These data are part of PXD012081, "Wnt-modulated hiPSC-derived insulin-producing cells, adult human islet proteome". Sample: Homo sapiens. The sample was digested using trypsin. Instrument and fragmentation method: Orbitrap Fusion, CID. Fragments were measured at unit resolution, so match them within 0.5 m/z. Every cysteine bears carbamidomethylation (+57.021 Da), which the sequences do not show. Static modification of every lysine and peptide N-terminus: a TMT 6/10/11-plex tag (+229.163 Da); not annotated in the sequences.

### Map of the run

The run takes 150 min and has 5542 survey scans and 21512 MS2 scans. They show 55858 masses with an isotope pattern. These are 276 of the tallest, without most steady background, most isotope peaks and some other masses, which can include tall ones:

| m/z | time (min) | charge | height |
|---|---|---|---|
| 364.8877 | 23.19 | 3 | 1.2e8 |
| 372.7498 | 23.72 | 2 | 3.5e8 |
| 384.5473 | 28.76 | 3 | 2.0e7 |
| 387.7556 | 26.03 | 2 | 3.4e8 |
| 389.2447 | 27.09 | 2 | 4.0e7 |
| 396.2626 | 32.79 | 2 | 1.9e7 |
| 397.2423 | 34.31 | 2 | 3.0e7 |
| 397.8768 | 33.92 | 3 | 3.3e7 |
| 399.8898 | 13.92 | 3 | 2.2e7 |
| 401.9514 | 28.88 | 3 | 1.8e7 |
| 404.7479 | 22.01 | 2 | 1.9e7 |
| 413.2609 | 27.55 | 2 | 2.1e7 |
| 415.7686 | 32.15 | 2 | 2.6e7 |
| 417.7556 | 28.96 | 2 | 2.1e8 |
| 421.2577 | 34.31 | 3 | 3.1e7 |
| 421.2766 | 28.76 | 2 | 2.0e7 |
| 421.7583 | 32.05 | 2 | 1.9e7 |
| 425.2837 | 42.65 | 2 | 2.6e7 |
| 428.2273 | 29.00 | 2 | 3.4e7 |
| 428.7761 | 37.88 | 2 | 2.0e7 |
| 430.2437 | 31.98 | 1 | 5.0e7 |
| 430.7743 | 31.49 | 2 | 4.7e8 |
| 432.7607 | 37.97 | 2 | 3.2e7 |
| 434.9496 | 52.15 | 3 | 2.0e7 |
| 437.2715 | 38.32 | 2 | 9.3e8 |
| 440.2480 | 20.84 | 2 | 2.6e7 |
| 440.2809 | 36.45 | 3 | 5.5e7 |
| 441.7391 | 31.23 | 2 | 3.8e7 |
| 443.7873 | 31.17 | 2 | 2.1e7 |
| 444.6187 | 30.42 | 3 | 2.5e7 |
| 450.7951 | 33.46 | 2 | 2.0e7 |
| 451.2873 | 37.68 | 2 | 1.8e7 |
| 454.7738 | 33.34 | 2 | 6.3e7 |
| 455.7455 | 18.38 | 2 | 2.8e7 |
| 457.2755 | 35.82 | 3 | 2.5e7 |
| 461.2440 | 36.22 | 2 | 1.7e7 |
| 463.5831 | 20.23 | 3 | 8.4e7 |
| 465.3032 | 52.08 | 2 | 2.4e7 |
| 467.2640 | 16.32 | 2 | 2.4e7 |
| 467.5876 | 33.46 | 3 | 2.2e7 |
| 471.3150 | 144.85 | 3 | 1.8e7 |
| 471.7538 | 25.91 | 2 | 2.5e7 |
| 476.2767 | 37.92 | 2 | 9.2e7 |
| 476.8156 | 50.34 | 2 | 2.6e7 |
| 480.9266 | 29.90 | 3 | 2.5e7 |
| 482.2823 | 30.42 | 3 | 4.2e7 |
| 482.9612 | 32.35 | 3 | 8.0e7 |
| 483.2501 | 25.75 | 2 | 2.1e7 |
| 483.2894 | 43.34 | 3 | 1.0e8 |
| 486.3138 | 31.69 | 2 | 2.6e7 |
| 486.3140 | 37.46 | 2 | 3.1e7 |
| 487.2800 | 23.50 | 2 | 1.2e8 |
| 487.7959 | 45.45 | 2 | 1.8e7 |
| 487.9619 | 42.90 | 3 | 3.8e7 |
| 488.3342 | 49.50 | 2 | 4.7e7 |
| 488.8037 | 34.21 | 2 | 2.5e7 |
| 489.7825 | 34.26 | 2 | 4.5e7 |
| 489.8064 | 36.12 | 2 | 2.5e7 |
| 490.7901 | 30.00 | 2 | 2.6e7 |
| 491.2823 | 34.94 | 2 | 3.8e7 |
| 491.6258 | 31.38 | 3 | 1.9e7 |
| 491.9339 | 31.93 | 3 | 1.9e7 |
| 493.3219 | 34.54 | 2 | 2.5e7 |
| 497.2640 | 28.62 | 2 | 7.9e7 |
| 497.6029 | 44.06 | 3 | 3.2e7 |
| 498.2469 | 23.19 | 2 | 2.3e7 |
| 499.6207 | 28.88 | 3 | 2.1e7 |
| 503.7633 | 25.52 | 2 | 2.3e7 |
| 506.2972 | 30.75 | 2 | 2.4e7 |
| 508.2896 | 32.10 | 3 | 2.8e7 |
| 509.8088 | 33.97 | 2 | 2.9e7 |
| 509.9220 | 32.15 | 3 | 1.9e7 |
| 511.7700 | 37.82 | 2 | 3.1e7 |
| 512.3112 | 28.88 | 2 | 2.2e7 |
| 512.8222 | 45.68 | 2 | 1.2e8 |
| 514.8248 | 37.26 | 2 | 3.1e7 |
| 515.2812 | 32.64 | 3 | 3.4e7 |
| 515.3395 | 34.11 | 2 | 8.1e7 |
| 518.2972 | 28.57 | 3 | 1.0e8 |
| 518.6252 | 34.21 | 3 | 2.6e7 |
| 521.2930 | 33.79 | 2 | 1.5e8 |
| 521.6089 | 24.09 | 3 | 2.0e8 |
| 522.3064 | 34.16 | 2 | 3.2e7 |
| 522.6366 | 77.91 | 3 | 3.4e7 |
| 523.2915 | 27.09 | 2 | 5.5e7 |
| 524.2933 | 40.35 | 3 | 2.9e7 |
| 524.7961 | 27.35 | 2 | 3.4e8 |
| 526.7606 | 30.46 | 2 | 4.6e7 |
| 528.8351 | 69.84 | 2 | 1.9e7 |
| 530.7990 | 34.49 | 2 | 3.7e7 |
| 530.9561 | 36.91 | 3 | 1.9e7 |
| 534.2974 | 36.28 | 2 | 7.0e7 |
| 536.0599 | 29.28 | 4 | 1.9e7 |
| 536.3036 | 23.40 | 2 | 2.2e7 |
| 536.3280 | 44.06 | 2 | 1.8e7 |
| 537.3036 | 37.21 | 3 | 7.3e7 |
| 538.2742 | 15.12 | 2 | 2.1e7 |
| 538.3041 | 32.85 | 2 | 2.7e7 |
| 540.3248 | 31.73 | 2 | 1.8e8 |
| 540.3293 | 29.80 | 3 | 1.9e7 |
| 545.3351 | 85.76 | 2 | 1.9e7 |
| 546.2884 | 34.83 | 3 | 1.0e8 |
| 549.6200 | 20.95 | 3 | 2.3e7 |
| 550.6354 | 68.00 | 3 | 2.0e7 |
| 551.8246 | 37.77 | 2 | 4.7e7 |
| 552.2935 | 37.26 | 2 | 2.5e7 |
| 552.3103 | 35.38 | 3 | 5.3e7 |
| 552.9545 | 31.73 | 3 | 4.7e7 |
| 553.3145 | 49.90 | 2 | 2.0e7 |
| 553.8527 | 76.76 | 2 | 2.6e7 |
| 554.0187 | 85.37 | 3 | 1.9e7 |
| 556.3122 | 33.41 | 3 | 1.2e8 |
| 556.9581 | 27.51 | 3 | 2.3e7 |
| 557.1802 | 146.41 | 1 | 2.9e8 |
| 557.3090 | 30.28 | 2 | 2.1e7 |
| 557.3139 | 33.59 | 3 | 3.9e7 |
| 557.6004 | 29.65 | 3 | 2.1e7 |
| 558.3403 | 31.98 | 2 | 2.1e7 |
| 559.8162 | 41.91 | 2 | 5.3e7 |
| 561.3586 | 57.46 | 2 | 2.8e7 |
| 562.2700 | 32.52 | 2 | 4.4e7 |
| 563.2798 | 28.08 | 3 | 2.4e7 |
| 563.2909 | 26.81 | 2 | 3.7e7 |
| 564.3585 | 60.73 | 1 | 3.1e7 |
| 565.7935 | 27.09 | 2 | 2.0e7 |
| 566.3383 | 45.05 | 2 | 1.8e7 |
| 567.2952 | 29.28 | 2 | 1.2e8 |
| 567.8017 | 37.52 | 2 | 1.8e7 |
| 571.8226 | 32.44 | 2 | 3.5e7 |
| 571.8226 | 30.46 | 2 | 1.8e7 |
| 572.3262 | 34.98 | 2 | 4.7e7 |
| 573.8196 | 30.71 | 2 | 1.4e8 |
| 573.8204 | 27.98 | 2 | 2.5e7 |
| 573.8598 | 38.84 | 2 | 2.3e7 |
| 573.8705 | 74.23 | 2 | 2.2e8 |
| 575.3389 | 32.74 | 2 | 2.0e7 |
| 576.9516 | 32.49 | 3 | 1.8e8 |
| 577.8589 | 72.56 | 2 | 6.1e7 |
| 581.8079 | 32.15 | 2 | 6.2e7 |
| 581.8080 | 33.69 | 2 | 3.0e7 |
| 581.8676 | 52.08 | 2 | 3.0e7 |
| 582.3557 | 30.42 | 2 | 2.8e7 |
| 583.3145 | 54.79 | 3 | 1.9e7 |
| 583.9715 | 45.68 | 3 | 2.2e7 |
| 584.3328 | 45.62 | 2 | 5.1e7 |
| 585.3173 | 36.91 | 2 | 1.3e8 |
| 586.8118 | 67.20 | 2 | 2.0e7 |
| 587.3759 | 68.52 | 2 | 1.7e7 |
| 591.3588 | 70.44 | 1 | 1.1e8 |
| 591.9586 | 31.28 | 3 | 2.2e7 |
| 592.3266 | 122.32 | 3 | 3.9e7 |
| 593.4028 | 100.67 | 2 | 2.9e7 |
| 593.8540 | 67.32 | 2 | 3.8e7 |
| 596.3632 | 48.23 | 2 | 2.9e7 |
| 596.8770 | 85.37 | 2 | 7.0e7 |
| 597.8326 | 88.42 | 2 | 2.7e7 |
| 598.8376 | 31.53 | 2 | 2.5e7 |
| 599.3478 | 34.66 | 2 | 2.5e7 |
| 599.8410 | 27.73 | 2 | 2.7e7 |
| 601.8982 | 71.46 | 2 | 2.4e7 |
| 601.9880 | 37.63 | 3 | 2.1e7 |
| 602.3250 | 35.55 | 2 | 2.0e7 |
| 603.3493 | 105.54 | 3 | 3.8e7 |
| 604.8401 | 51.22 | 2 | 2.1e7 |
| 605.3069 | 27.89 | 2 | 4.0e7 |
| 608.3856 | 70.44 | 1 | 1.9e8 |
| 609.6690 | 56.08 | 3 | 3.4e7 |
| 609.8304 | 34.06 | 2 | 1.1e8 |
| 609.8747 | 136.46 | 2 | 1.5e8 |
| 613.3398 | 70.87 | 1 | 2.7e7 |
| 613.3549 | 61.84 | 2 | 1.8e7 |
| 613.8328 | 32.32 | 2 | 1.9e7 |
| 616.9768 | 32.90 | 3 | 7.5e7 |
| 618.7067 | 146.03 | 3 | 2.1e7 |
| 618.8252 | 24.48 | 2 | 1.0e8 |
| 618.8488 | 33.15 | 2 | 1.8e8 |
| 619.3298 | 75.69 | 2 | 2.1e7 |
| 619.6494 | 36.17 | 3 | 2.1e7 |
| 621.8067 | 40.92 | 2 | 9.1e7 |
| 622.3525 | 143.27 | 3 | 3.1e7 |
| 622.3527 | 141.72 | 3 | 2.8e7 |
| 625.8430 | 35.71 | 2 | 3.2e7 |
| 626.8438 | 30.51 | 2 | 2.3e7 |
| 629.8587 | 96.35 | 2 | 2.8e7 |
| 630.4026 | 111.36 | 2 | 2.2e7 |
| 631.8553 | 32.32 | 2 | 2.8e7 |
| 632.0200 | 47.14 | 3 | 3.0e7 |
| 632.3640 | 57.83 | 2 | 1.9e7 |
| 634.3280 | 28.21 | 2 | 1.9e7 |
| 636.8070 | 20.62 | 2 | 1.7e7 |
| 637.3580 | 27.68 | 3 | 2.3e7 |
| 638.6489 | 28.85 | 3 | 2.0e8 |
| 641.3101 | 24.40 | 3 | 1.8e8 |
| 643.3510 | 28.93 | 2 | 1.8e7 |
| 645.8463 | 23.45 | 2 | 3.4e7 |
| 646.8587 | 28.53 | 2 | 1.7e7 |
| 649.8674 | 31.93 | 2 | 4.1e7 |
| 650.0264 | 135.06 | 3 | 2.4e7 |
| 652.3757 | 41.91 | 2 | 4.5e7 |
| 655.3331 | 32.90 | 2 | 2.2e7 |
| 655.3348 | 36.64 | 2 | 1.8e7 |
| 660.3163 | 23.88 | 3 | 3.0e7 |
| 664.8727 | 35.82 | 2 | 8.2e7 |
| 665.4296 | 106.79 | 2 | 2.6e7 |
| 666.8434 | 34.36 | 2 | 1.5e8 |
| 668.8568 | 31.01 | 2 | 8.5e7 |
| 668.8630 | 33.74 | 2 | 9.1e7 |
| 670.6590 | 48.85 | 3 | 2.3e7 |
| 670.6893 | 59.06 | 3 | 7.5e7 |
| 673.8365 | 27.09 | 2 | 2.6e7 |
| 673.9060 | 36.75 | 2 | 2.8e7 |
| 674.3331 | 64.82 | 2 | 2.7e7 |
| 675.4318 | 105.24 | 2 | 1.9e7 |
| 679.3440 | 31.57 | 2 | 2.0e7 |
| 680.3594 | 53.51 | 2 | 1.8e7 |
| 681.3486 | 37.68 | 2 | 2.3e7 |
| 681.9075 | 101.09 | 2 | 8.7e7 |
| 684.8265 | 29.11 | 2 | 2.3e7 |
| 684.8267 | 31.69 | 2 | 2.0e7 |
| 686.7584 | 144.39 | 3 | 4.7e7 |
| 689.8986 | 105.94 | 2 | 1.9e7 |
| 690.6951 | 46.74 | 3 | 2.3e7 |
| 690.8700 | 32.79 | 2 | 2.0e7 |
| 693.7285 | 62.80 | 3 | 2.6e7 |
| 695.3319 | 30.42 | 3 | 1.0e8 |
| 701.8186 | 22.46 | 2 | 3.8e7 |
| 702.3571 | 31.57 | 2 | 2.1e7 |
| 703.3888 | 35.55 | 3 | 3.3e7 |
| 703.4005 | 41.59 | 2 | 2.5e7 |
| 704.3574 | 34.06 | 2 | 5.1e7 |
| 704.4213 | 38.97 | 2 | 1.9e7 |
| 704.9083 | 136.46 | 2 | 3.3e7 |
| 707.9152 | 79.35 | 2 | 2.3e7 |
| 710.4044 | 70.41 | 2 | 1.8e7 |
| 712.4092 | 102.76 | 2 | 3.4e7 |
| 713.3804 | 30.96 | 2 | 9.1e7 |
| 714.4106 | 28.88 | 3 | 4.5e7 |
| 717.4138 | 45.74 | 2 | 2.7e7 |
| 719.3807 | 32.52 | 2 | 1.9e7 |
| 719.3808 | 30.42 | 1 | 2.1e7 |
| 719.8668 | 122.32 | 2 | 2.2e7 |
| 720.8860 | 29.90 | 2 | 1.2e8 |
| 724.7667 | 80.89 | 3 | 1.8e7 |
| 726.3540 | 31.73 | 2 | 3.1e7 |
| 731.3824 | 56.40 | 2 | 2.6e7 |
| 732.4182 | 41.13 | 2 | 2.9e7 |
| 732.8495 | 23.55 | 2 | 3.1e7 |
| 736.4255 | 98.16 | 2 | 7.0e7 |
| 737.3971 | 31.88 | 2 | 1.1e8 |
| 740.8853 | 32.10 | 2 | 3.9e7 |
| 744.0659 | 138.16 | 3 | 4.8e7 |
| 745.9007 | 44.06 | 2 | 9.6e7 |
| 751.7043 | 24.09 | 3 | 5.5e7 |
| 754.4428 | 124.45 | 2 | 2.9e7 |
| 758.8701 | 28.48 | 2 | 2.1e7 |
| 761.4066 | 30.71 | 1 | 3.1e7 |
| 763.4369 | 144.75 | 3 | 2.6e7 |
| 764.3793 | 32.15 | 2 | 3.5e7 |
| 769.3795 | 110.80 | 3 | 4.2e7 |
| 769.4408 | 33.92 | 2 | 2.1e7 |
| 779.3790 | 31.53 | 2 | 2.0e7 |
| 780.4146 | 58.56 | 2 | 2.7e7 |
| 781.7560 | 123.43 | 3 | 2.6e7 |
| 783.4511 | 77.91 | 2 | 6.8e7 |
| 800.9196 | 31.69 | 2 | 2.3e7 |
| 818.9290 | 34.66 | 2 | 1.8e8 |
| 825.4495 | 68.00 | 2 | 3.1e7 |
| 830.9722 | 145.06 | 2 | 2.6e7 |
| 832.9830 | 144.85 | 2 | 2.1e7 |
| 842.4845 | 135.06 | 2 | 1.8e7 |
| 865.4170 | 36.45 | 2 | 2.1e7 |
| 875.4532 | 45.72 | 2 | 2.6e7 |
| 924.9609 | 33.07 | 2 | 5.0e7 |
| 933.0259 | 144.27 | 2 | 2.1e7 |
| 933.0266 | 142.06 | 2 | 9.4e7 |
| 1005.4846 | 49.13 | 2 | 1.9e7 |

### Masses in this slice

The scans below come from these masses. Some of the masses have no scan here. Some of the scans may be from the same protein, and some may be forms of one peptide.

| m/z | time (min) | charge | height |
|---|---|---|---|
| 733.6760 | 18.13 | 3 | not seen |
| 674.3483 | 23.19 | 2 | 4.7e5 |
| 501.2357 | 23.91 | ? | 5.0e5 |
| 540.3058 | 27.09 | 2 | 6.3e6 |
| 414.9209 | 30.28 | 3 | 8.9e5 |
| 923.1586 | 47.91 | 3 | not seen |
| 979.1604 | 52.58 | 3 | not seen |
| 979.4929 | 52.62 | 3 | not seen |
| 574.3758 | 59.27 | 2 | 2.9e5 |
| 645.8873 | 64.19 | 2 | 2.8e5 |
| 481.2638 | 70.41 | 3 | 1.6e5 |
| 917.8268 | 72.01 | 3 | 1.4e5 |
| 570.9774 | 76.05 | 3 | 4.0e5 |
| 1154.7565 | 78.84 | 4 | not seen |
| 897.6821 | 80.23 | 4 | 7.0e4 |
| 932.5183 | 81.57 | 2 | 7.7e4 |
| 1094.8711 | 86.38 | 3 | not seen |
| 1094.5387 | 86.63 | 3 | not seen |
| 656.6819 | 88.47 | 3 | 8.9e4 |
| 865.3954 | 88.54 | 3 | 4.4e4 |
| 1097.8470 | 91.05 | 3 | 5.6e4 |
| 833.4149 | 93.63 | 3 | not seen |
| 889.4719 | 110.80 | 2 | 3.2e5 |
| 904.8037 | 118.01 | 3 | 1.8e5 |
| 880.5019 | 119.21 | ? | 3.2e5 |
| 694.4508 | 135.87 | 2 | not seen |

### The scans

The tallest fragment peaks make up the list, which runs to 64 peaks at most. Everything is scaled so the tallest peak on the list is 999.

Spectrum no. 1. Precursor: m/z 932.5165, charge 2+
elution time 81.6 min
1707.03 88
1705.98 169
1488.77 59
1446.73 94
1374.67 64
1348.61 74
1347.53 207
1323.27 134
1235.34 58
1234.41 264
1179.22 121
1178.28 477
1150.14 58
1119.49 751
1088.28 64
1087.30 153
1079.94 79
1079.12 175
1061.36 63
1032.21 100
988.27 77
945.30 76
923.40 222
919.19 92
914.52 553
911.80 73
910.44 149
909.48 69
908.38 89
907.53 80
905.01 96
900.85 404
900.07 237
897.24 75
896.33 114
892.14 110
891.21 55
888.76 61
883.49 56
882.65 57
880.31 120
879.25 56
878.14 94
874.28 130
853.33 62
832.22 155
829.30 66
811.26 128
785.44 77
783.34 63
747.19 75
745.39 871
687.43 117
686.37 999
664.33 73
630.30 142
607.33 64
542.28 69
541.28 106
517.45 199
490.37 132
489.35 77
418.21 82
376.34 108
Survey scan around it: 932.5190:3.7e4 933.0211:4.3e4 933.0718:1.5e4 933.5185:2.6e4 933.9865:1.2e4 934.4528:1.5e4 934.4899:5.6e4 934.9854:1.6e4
Hits:
  STVIDSSCVPVNK - 0.99
Ions assigned: [(376.34, "y1"), (418.21, "b2"), (489.35, "a3"), (490.37, "y2"), (517.45, "b3"), (630.30, "b4"), (686.37, "y4"), (687.43, "y4 iso1"), (745.39, "b5"), (785.44, "y5"), (832.22, "b6"), (919.19, "b7"), (923.40, "parent-H2O^2"), (945.30, "y6"), (1061.36, "b8-H2O"), (1119.49, "y8"), (1178.28, "b9"), (1179.22, "b9 iso1"), (1234.41, "y9"), (1235.34, "y9 iso1"), (1347.53, "y10"), (1348.61, "y10 iso1"), (1374.67, "b11"), (1446.73, "y11"), (1488.77, "b12")]

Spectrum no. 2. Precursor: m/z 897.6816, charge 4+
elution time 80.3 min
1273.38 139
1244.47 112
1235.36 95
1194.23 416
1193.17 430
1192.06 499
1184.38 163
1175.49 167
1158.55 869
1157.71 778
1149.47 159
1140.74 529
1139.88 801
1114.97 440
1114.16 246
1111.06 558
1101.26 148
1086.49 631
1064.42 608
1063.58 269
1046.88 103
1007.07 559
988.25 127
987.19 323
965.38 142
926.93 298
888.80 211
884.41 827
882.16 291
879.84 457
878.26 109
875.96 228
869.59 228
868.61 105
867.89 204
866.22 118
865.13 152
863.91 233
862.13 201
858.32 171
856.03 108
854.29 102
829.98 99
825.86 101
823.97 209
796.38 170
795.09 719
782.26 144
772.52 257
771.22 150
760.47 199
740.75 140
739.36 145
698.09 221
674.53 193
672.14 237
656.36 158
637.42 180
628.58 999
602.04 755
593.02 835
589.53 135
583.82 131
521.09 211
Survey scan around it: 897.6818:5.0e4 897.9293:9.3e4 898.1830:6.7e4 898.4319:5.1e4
Hits:
  LALEDSENTASTNCDSSSEGLEKDTATQR - 0.99
Ions assigned: [(589.53, "y8^2"), (656.36, "b4"), (829.98, "y21^3"), (858.32, "b6"), (868.61, "b14^2"), (869.59, "y14^2"), (926.93, "y15^2"), (1007.07, "y16^2"), (1064.42, "y17^2"), (1114.97, "y18^2"), (1244.47, "y21^2")]

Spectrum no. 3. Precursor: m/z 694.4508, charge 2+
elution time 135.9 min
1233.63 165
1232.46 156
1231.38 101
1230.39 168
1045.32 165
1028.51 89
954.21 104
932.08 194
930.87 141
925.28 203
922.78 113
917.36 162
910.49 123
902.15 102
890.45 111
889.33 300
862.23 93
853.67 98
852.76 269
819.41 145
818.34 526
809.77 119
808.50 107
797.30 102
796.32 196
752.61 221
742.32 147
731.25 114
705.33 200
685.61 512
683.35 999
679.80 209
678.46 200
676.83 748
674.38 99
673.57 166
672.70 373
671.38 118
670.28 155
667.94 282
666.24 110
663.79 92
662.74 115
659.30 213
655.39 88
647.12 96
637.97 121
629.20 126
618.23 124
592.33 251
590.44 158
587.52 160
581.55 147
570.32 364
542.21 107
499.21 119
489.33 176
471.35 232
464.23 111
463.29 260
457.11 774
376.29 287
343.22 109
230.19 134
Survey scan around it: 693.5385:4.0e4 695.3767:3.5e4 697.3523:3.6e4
Hits:
  LQVLIESK - 0.99
Ions assigned: [(343.22, "b1"), (376.29, "y1"), (463.29, "y2"), (464.23, "y2 iso1"), (471.35, "b2"), (542.21, "a3"), (570.32, "b3"), (592.33, "y3"), (683.35, "b4"), (685.61, "parent-H2O^2"), (705.33, "y4"), (796.32, "b5"), (797.30, "b5 iso1"), (818.34, "y5"), (819.41, "y5 iso1"), (917.36, "y6"), (1028.51, "y7-NH3")]

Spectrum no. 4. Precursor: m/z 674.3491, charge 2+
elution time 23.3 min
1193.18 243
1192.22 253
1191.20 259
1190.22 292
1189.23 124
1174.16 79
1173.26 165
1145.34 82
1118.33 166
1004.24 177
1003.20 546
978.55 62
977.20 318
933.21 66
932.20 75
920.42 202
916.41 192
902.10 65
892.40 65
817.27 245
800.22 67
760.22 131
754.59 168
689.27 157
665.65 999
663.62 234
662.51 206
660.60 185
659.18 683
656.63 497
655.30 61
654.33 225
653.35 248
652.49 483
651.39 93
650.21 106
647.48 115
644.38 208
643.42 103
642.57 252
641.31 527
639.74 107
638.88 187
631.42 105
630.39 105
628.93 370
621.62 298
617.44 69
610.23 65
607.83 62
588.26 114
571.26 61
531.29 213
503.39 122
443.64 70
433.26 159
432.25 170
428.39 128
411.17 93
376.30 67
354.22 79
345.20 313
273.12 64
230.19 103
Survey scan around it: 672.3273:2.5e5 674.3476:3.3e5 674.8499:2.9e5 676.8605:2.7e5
Hits:
  DSVQTCGPVR - 0.99
Ions assigned: [(345.20, "b1"), (354.22, "y3-NH3"), (411.17, "y4-NH3"), (428.39, "y4"), (432.25, "b2"), (503.39, "a3"), (531.29, "b3"), (571.26, "y5-NH3"), (588.26, "y5"), (641.31, "b4-H2O"), (659.18, "b4"), (665.65, "parent-H2O^2"), (689.27, "y6"), (760.22, "b5"), (800.22, "y7-NH3"), (817.27, "y7"), (892.40, "a6"), (916.41, "y8"), (920.42, "b6"), (977.20, "b7"), (1003.20, "y9"), (1004.24, "y9 iso1")]

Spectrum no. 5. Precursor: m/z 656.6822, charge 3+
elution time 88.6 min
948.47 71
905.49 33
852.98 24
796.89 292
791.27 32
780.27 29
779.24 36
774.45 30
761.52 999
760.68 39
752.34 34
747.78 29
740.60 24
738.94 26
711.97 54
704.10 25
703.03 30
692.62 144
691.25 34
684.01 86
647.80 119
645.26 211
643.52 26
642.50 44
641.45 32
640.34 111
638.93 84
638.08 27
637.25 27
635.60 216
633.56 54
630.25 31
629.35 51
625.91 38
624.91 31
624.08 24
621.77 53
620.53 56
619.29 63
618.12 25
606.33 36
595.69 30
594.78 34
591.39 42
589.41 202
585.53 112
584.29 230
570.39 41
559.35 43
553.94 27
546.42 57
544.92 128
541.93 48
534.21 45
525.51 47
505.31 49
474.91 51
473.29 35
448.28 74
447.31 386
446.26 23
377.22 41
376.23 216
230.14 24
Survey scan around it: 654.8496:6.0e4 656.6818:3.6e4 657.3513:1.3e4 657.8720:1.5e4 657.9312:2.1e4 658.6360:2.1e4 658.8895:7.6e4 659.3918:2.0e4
Hits:
  DTVCSGVTGAMNVAK - 0.99
Ions assigned: [(376.23, "y1"), (377.22, "y1 iso1"), (446.26, "b2"), (447.31, "y2"), (448.28, "y2 iso1"), (544.92, "b9-H2O^2"), (546.42, "y3"), (761.52, "b13^2"), (796.89, "b14^2"), (948.47, "b7")]

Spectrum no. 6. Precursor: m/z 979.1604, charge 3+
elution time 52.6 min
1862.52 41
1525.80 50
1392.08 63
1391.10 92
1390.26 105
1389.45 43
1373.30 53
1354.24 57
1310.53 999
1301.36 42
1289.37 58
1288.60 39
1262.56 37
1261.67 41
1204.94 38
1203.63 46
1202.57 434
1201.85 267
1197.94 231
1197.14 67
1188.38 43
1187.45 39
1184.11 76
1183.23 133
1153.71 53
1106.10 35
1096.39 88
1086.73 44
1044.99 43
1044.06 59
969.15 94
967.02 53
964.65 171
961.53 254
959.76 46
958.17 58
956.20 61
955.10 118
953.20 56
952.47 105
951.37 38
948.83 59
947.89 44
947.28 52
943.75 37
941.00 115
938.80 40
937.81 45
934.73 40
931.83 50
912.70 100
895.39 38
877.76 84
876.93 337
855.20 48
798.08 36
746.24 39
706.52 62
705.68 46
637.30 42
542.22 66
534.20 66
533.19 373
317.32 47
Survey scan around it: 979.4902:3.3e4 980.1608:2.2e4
Hits:
  SPGAPSAGEAEARPSPSTTPLPDSSPSR - 0.90
Ions assigned: [(533.19, "y5"), (534.20, "y5 iso1"), (542.22, "b4"), (876.93, "y17^2"), (955.10, "y9"), (956.20, "y9 iso1"), (1096.39, "b21^2 or y22-H2O^2"), (1183.23, "b11"), (1184.11, "b11 iso1"), (1188.38, "y24-H2O^2"), (1197.94, "y24^2"), (1202.57, "b23^2"), (1261.67, "y26^2"), (1310.53, "y27^2")]

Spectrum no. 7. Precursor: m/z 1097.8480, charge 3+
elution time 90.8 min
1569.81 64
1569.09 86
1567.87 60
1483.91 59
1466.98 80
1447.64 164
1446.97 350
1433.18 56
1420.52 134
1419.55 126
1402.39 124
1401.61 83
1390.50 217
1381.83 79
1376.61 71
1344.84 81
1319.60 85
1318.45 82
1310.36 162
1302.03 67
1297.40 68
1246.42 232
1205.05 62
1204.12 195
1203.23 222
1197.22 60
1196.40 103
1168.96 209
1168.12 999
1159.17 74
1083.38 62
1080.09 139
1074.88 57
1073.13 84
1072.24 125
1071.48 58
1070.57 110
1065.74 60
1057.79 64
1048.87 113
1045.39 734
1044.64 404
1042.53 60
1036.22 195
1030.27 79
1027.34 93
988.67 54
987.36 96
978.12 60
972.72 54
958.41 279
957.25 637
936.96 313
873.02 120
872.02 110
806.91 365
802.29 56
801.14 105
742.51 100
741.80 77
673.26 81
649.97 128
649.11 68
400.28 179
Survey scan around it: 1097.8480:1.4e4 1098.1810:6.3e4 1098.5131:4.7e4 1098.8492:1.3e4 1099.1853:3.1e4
Hits:
  IQRPNTTQEGEEMETDMDGVQCIPQR - 0.99
Ions assigned: [(400.28, "y3"), (673.26, "y5"), (742.51, "b11^2"), (801.14, "y6"), (802.29, "y6 iso1"), (806.91, "b12^2"), (936.96, "b14^2"), (957.25, "y8"), (958.41, "y8 iso1"), (987.36, "b15^2"), (1045.39, "b16^2"), (1072.24, "y9"), (1073.13, "y9 iso1"), (1168.12, "b18^2"), (1196.40, "b19^2"), (1203.23, "y10"), (1204.12, "y10 iso1"), (1246.42, "b20^2"), (1297.40, "b9"), (1310.36, "b21^2"), (1318.45, "y11"), (1319.60, "y11 iso1"), (1390.50, "b22^2"), (1419.55, "y12"), (1420.52, "y12 iso1"), (1446.97, "b23^2")]

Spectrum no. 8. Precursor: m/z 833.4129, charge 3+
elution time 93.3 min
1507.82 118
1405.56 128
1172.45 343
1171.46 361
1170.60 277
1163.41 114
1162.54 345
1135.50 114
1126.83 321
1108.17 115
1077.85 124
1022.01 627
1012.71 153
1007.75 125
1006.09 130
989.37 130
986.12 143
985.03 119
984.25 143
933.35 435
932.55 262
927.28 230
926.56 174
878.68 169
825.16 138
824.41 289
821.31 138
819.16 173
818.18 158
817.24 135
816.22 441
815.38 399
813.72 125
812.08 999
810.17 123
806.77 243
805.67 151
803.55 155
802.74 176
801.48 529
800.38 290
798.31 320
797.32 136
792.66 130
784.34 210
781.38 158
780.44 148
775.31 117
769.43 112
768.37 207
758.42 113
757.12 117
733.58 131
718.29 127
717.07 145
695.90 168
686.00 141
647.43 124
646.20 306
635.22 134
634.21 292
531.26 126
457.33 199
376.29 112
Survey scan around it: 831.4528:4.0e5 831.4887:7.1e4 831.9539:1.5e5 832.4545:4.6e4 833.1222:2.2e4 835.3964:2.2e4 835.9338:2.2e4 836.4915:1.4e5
Hits:
  DADDAVYELNGKDLCGER - 0.99
Ions assigned: [(531.26, "b3"), (634.21, "y5"), (635.22, "y5 iso1"), (646.20, "b4"), (695.90, "y10^2"), (717.07, "b5"), (798.31, "b6-H2O"), (816.22, "b6"), (817.24, "b6 iso1"), (927.28, "y14^2"), (933.35, "b13^2"), (989.37, "b14^2"), (1077.85, "y17^2"), (1162.54, "b17^2")]

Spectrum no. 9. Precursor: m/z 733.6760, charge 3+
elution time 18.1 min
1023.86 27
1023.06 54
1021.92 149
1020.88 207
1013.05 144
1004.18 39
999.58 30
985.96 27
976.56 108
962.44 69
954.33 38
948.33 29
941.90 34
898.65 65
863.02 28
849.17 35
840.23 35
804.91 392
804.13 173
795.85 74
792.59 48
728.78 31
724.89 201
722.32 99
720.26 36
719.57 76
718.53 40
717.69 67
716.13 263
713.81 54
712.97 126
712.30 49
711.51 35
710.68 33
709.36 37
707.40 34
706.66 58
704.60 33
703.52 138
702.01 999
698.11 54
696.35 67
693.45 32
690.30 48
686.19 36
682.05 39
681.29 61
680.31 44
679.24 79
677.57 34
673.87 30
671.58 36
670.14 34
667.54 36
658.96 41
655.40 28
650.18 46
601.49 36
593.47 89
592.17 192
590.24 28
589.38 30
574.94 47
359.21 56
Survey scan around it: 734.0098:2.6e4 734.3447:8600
Hits:
  SCDSLNNRCEGSSVQTR - 0.99
Ions assigned: [(592.17, "b3"), (679.24, "b4"), (680.31, "b4 iso1"), (804.13, "y14^2"), (1013.05, "b16^2")]

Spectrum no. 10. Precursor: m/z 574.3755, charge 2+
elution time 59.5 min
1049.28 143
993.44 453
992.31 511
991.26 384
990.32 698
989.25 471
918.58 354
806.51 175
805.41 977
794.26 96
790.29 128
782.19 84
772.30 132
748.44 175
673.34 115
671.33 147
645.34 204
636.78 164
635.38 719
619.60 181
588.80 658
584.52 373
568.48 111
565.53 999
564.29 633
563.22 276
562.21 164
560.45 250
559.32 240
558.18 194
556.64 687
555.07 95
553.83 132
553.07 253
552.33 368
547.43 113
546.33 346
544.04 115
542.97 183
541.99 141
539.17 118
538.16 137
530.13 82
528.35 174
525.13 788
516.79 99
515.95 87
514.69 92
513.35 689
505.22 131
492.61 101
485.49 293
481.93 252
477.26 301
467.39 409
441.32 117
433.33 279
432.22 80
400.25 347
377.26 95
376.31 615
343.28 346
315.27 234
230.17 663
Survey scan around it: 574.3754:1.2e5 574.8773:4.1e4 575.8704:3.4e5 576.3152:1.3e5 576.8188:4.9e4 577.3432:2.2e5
Hits:
  LGLASTK - 0.99
Ions assigned: [(315.27, "a1"), (343.28, "b1"), (376.31, "y1"), (377.26, "y1 iso1"), (400.25, "b2"), (477.26, "y2"), (513.35, "b3"), (564.29, "y3"), (565.53, "parent-H2O^2"), (584.52, "b4"), (635.38, "y4"), (671.33, "b5"), (748.44, "y5"), (805.41, "y6"), (806.51, "y6 iso1")]

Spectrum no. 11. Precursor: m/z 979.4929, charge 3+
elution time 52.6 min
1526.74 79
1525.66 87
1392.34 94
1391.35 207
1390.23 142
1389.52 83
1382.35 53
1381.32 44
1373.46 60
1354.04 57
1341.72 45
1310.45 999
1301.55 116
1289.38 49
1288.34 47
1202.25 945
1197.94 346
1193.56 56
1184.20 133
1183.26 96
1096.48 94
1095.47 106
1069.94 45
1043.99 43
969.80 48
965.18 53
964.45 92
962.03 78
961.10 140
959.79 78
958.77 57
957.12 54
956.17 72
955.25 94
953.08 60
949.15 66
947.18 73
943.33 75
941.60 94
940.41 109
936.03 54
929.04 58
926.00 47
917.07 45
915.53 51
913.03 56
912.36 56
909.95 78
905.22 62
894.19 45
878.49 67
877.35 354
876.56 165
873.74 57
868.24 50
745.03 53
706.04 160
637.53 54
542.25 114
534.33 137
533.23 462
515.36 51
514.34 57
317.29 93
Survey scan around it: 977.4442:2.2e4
Hits:
  SPGAPSAGEAEARPSPSTTPLPDSSPSR via the M+1 peak - 0.90
Ions assigned: [(317.29, "b1"), (533.23, "y5"), (534.33, "y5 iso1"), (542.25, "b4"), (706.04, "b13^2 or y14-H2O^2"), (877.35, "y17^2"), (940.41, "b18^2"), (955.25, "y9"), (956.17, "y9 iso1"), (1069.94, "y21^2"), (1197.94, "y24^2"), (1202.25, "b23^2"), (1289.38, "b25^2"), (1301.55, "y27-NH3^2 or y27-H2O^2"), (1310.45, "y27^2"), (1341.72, "y13"), (1381.32, "b27^2"), (1525.66, "y15"), (1526.74, "y15 iso1")]

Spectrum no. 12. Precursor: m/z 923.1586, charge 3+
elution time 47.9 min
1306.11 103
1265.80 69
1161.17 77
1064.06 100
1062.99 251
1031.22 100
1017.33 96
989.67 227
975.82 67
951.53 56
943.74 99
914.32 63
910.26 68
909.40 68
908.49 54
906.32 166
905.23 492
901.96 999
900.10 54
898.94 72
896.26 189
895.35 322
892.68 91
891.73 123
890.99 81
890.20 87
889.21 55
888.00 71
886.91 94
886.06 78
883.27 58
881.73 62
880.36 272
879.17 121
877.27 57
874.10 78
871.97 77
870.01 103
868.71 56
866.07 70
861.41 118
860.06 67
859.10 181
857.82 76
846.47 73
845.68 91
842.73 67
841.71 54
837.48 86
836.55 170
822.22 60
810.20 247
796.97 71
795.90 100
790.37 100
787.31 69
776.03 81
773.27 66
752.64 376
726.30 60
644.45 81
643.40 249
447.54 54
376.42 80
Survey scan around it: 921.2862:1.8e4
Hits:
  VKTEQQESDSVQCM(ox)PVAK - 0.99
Ions assigned: [(376.42, "y1"), (643.40, "y4"), (644.45, "y4 iso1"), (752.64, "b9^2"), (790.37, "y5"), (795.90, "b10^2"), (836.55, "b11-H2O^2"), (845.68, "b11^2"), (909.40, "b12^2"), (989.67, "b13^2"), (1062.99, "b14^2"), (1161.17, "b16^2")]

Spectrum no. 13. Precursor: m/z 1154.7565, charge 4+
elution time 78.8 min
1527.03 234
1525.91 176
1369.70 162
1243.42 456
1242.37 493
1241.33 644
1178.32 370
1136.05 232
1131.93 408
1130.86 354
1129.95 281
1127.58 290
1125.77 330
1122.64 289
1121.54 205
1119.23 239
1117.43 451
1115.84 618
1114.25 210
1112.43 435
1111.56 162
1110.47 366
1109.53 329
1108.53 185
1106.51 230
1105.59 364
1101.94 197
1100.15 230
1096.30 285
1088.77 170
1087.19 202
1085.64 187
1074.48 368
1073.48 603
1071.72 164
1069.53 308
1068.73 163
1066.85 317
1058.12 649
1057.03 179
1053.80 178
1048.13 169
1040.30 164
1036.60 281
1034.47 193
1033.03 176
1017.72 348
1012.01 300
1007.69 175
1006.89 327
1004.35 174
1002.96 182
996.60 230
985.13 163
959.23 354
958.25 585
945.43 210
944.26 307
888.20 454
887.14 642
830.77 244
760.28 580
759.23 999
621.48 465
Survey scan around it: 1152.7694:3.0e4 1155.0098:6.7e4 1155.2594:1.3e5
Hits: not identified

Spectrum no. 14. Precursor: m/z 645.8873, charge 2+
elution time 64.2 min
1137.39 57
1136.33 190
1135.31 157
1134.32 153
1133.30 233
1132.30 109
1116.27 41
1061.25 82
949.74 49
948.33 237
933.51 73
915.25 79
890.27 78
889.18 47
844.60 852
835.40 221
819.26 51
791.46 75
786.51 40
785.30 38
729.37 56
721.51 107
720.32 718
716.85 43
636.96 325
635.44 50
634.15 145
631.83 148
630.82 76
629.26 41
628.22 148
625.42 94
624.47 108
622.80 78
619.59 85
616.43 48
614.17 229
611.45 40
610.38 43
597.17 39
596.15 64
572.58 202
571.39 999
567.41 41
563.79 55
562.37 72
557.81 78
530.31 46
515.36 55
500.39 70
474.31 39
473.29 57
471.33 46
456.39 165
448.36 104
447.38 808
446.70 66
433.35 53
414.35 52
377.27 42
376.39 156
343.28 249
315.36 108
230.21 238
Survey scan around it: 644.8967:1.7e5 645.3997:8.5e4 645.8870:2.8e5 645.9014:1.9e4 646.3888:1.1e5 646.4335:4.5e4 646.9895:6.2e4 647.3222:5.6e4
Hits:
  LLDASDAK - 0.99
Ions assigned: [(315.36, "a1"), (343.28, "b1"), (376.39, "y1"), (377.27, "y1 iso1"), (447.38, "y2"), (448.36, "y2 iso1"), (456.39, "b2"), (562.37, "y3"), (571.39, "b3"), (572.58, "b3 iso1"), (624.47, "b4-H2O"), (636.96, "parent-H2O^2"), (720.32, "y5"), (721.51, "y5 iso1"), (729.37, "b5"), (835.40, "y6"), (844.60, "b6"), (948.33, "y7")]

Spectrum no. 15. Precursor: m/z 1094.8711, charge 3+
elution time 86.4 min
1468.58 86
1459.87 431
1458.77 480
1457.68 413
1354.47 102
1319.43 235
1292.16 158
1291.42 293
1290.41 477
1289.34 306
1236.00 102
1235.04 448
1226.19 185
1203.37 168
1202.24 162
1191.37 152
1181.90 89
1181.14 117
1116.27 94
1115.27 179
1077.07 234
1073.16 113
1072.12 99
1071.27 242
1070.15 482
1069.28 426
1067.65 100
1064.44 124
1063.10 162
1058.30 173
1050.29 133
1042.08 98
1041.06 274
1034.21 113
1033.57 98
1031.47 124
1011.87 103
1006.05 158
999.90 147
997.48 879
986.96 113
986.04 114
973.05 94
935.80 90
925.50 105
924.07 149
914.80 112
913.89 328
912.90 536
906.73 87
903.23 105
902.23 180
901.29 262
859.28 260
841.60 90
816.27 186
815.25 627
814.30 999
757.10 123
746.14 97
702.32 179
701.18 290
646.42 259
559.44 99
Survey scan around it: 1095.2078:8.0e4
Hits:
  ASVVDPSTESSPAPQEGSEQPASPASPLSSR via the M+1 peak - 0.65
  ASVVDPSTESSPAPQEGSEQ(deam)PASPASPLSSR - 0.10
  ASVVDPSTESSPAPQ(deam)EGSEQPASPASPLSSR - 0.05
  none of these - 0.20
Ions assigned for the first candidate: [(701.18, "b5"), (814.30, "y8"), (815.25, "y8 iso1"), (901.29, "y9"), (902.23, "y9 iso1"), (912.90, "y18^2"), (997.48, "y20^2"), (1069.28, "y11"), (1115.27, "b9"), (1116.27, "b9 iso1"), (1235.04, "b23^2"), (1289.34, "b11"), (1457.68, "b13")]

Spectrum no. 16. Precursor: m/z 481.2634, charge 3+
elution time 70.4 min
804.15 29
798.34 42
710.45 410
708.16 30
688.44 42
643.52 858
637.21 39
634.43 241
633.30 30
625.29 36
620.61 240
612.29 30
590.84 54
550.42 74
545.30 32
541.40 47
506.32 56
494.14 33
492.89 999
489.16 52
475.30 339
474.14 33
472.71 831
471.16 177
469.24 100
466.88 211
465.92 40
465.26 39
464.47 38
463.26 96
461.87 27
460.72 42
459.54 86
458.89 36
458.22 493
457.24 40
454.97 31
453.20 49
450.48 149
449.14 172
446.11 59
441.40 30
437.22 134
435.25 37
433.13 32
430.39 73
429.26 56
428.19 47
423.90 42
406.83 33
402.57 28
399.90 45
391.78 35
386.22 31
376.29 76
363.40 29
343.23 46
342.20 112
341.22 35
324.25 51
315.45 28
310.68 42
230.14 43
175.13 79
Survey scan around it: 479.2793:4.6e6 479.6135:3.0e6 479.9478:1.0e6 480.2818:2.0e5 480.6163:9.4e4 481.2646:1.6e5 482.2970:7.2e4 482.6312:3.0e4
Hits:
  DLSIHHTFSR - 0.80
  LDSIHHTFSR - 0.05
  none of these - 0.15
These differ by one swap of neighbours.
Ions assigned for the first candidate: [(175.13, "y1"), (449.14, "y7^2"), (458.22, "b2"), (466.88, "b6^2"), (475.30, "parent-H2O^3"), (492.89, "y8^2"), (545.30, "b3"), (634.43, "b9^2")]

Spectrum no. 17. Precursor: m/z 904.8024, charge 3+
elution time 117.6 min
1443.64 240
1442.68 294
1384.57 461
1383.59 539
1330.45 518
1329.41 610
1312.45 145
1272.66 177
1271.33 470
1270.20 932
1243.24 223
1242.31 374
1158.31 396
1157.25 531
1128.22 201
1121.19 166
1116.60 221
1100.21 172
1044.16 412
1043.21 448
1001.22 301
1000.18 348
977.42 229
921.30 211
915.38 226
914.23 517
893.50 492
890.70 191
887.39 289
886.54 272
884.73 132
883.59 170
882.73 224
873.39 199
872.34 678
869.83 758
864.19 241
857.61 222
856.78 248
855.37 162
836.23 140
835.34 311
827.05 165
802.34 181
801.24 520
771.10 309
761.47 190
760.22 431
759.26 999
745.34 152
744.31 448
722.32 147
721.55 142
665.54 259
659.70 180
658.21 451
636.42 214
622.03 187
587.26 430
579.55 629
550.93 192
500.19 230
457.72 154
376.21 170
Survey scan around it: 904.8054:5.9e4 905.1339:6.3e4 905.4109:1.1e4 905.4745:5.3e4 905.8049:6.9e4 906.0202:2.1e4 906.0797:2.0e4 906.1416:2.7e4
Hits:
  CSGPLGIEGGIISNQQITASSTHR - 0.99
Ions assigned: [(457.72, "b7^2"), (500.19, "y4"), (587.26, "y5"), (658.21, "y6"), (665.54, "y12^2"), (722.32, "y13^2"), (744.31, "b5"), (745.34, "b5 iso1"), (759.26, "y7"), (760.22, "y7 iso1"), (801.24, "b6"), (802.34, "b6 iso1"), (835.34, "y16^2"), (856.78, "b15^2"), (872.34, "y8"), (873.39, "y8 iso1"), (914.23, "b7"), (915.38, "b7 iso1"), (921.30, "b16^2"), (977.42, "b17^2"), (1000.18, "y9"), (1043.21, "b8"), (1100.21, "b9"), (1128.22, "y10"), (1157.25, "b10"), (1158.31, "b10 iso1"), (1242.31, "y11"), (1243.24, "y11 iso1"), (1312.45, "y12-NH3"), (1329.41, "y12"), (1330.45, "y12 iso1"), (1383.59, "b12"), (1384.57, "b12 iso1"), (1442.68, "y13"), (1443.64, "y13 iso1")]

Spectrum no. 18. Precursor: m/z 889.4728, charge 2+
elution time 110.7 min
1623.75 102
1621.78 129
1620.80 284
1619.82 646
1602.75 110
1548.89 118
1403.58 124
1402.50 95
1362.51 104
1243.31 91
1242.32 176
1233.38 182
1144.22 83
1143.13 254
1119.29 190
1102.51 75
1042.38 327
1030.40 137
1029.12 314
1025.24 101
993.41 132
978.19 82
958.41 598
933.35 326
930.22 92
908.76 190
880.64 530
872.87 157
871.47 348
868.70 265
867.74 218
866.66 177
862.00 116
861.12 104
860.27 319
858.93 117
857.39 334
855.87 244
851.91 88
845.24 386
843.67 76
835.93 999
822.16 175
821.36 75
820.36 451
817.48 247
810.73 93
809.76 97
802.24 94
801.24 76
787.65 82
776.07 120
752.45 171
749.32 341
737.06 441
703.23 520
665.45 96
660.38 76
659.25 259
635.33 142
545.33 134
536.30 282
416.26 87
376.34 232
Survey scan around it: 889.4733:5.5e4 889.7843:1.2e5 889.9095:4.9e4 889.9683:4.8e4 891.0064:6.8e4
Hits:
  GEENWLANVCK - 0.99
Ions assigned: [(376.34, "y1"), (416.26, "b2"), (536.30, "y2"), (545.33, "b3"), (635.33, "y3"), (659.25, "b4"), (660.38, "b4 iso1"), (749.32, "y4"), (820.36, "y5"), (821.36, "y5 iso1"), (845.24, "b5"), (880.64, "parent-H2O^2"), (933.35, "y6"), (958.41, "b6"), (1102.51, "y7-NH3"), (1119.29, "y7"), (1233.38, "y8"), (1362.51, "y9"), (1402.50, "b10")]

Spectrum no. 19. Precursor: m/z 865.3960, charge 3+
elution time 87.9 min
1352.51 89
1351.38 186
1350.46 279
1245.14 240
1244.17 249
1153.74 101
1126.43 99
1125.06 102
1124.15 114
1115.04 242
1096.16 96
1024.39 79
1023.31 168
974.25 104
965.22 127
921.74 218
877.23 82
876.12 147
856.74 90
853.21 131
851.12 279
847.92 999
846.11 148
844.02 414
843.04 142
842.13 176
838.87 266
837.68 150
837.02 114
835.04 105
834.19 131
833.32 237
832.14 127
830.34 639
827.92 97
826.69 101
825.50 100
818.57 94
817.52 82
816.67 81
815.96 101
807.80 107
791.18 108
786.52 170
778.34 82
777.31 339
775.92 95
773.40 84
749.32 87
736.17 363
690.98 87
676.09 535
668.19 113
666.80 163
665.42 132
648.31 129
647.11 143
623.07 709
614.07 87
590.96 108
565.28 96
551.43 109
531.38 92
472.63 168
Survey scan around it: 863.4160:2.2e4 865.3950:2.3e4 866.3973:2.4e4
Hits:
  HLANMM(ox)GEDPETFTQEDIDR - 0.80
  HLANM(ox)MGEDPETFTQEDIDR - 0.20
These differ only in where the modification sits.
Ions assigned for the first candidate: [(565.28, "b8^2"), (623.07, "b9^2"), (647.11, "y5"), (676.09, "y11^2"), (736.17, "b11^2"), (777.31, "b12-H2O^2"), (786.52, "b12^2"), (826.69, "y14^2"), (876.12, "y7"), (877.23, "y7 iso1"), (974.25, "b15^2"), (1023.31, "y8"), (1024.39, "y8 iso1"), (1350.46, "y11"), (1351.38, "y11 iso1")]

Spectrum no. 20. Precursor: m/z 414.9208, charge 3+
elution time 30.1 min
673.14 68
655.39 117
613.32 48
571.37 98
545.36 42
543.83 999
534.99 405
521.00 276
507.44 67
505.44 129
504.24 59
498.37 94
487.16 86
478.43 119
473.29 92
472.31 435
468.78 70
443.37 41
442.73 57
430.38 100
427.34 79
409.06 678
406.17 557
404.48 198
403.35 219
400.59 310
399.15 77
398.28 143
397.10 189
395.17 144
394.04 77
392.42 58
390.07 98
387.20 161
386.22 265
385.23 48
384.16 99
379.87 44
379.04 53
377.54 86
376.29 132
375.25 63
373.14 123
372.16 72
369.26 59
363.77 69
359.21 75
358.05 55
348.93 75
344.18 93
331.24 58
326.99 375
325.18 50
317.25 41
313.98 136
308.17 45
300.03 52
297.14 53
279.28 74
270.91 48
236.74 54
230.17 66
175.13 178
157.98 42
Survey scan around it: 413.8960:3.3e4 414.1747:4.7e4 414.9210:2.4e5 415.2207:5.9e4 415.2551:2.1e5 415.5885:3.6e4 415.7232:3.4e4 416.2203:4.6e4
Hits:
  EIVNNIRR - 0.98
Ions assigned: [(175.13, "y1"), (359.21, "b1"), (386.22, "y6^2"), (400.59, "b5^2"), (409.06, "parent-H2O^3"), (442.73, "y7^2"), (472.31, "b2"), (473.29, "b2 iso1"), (534.99, "b7^2"), (571.37, "b3")]

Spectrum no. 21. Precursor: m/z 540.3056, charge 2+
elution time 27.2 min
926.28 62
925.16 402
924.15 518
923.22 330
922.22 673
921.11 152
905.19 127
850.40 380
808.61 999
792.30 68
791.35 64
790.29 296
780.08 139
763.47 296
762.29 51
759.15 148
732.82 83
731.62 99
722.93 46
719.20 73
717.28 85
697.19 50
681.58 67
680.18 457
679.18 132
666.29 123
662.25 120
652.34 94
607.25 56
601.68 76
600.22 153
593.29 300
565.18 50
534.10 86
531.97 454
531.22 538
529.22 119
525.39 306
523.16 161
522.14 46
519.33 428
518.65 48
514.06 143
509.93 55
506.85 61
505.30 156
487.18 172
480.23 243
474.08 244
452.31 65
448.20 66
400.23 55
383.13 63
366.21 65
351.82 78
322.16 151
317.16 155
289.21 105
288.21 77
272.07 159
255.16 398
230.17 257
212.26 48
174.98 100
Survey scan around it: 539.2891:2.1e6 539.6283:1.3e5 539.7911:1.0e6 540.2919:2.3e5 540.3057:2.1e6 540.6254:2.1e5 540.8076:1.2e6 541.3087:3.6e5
Hits:
  SYLSQPR - 0.99
Ions assigned: [(174.98, "y1"), (272.07, "y2"), (289.21, "a1"), (317.16, "b1"), (383.13, "y3-NH3"), (400.23, "y3"), (452.31, "a2"), (480.23, "b2"), (487.18, "y4"), (531.22, "parent-H2O^2"), (593.29, "b3"), (600.22, "y5"), (652.34, "a4"), (662.25, "b4-H2O"), (680.18, "b4"), (763.47, "y6"), (790.29, "b5-H2O")]

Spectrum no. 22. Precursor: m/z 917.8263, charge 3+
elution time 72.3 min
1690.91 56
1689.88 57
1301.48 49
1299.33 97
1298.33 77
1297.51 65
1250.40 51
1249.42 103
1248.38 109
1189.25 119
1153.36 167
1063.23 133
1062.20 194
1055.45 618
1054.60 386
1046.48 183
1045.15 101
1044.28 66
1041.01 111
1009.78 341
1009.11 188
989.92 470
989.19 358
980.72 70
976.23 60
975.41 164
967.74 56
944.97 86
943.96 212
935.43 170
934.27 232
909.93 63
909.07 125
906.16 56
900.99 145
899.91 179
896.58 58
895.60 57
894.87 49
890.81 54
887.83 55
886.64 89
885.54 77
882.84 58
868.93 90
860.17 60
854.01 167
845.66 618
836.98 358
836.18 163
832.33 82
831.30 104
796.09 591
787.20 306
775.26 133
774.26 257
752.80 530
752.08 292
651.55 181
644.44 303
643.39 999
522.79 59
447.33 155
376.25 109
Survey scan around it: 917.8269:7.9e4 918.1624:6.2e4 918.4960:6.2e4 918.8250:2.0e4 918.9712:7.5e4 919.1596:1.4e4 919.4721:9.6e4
Compared with scan 12, this peptide measures about 16.00 Da lighter. Shared peaks include scan 12's b9^2, b10^2, b11^2, b13^2, y1 and y4. Shifted by that mass, divided by the ion's charge: scan 12's b14^2 to 1055.45, b16^2 to 1153.36, y5 to 774.26.
Hits:
  VKTEQQESDSVQCMPVAK - 0.99
Ions assigned: [(376.25, "y1"), (447.33, "y2"), (522.79, "b5^2"), (643.39, "y4"), (644.44, "y4 iso1"), (651.55, "b7^2"), (752.80, "b9^2"), (774.26, "y5"), (775.26, "y5 iso1"), (787.20, "b3"), (796.09, "b10^2"), (836.18, "b11-H2O^2"), (845.66, "b11^2"), (854.01, "y13^2"), (934.27, "y6"), (935.43, "y6 iso1"), (989.92, "b13^2"), (1046.48, "b14-NH3^2 or b14-H2O^2"), (1055.45, "b14^2"), (1062.20, "y7"), (1063.23, "y7 iso1"), (1153.36, "b16^2"), (1248.38, "y9"), (1249.42, "y9 iso1"), (1301.48, "b7"), (1689.88, "b11"), (1690.91, "b11 iso1")]

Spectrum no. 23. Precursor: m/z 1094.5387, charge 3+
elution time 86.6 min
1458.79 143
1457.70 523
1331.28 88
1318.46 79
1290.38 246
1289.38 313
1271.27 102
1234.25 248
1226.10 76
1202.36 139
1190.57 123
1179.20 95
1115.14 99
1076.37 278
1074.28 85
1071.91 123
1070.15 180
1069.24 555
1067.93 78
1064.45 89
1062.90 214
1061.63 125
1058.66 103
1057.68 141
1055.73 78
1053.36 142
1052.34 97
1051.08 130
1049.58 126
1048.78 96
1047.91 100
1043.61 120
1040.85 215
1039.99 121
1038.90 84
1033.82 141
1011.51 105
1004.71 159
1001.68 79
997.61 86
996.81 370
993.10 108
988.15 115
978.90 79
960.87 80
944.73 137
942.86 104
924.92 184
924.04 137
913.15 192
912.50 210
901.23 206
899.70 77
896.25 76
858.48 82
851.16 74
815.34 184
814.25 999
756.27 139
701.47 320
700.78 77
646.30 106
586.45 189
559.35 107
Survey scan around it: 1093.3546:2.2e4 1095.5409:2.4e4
Hits:
  ASVVDPSTESSPAPQEGSEQPASPASPLSSR - 0.90
Ions assigned: [(646.30, "y6"), (701.47, "b5"), (814.25, "y8"), (815.34, "y8 iso1"), (901.23, "y9"), (913.15, "y18^2"), (978.90, "b18^2"), (996.81, "y20^2"), (1033.82, "b19-H2O^2"), (1040.85, "y21^2"), (1052.34, "y11-NH3"), (1069.24, "y11"), (1070.15, "y11 iso1"), (1202.36, "b10"), (1289.38, "b11"), (1290.38, "b11 iso1"), (1318.46, "b25^2"), (1457.70, "b13"), (1458.79, "b13 iso1")]

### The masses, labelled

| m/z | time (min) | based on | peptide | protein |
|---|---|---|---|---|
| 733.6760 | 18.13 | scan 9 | SCDSLNNRCEGSSVQTR | THBS1 |
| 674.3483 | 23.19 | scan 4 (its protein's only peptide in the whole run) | DSVQTCGPVR | TNFRSF19 (rests on one peptide) |
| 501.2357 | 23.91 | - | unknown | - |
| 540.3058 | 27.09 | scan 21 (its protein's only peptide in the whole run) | SYLSQPR | LIPG (rests on one peptide) |
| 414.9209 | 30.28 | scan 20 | EIVNNIRR | TOP2A |
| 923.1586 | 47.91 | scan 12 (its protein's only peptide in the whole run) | VKTEQQESDSVQCM(ox)PVAK | NACC1 (rests on one peptide) |
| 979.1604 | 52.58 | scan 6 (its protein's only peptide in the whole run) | SPGAPSAGEAEARPSPSTTPLPDSSPSR | NHSL1 (rests on one peptide) |
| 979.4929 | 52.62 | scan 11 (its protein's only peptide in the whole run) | SPGAPSAGEAEARPSPSTTPLPDSSPSR via the M+1 peak | NHSL1 (rests on one peptide) |
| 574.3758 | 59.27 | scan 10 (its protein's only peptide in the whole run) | LGLASTK | PPP1R37 (rests on one peptide) |
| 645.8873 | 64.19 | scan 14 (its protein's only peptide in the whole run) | LLDASDAK | TCEA2 (rests on one peptide) |
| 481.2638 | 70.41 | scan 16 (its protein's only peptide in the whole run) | DLSIHHTFSR (uncertain) | CEMIP, if the peptide is right (rests on one peptide) |
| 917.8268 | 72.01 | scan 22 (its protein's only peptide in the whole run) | VKTEQQESDSVQCMPVAK | NACC1 (rests on one peptide) |
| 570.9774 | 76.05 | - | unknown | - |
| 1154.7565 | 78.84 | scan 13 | unknown | - |
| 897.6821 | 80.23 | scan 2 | LALEDSENTASTNCDSSSEGLEKDTATQR | C5orf22 |
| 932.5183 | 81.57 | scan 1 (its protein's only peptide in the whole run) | STVIDSSCVPVNK | SLC2A13 (rests on one peptide) |
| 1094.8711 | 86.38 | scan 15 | ASVVDPSTESSPAPQEGSEQPASPASPLSSR via the M+1 peak (modification uncertain) | TBC1D9B |
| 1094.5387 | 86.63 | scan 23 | ASVVDPSTESSPAPQEGSEQPASPASPLSSR | TBC1D9B |
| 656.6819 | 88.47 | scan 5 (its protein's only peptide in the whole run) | DTVCSGVTGAMNVAK | PLIN4 (rests on one peptide) |
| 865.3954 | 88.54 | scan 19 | HLANMM(ox)GEDPETFTQEDIDR (site uncertain) | MRPS9 |
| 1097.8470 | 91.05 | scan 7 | IQRPNTTQEGEEMETDMDGVQCIPQR | HUWE1 |
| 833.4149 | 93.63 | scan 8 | DADDAVYELNGKDLCGER | SRSF4 |
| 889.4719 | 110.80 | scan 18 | GEENWLANVCK | PNLIP |
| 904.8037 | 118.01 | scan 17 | CSGPLGIEGGIISNQQITASSTHR | EDIL3 |
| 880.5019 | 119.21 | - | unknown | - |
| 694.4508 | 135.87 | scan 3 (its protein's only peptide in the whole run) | LQVLIESK | UTP6 (rests on one peptide) |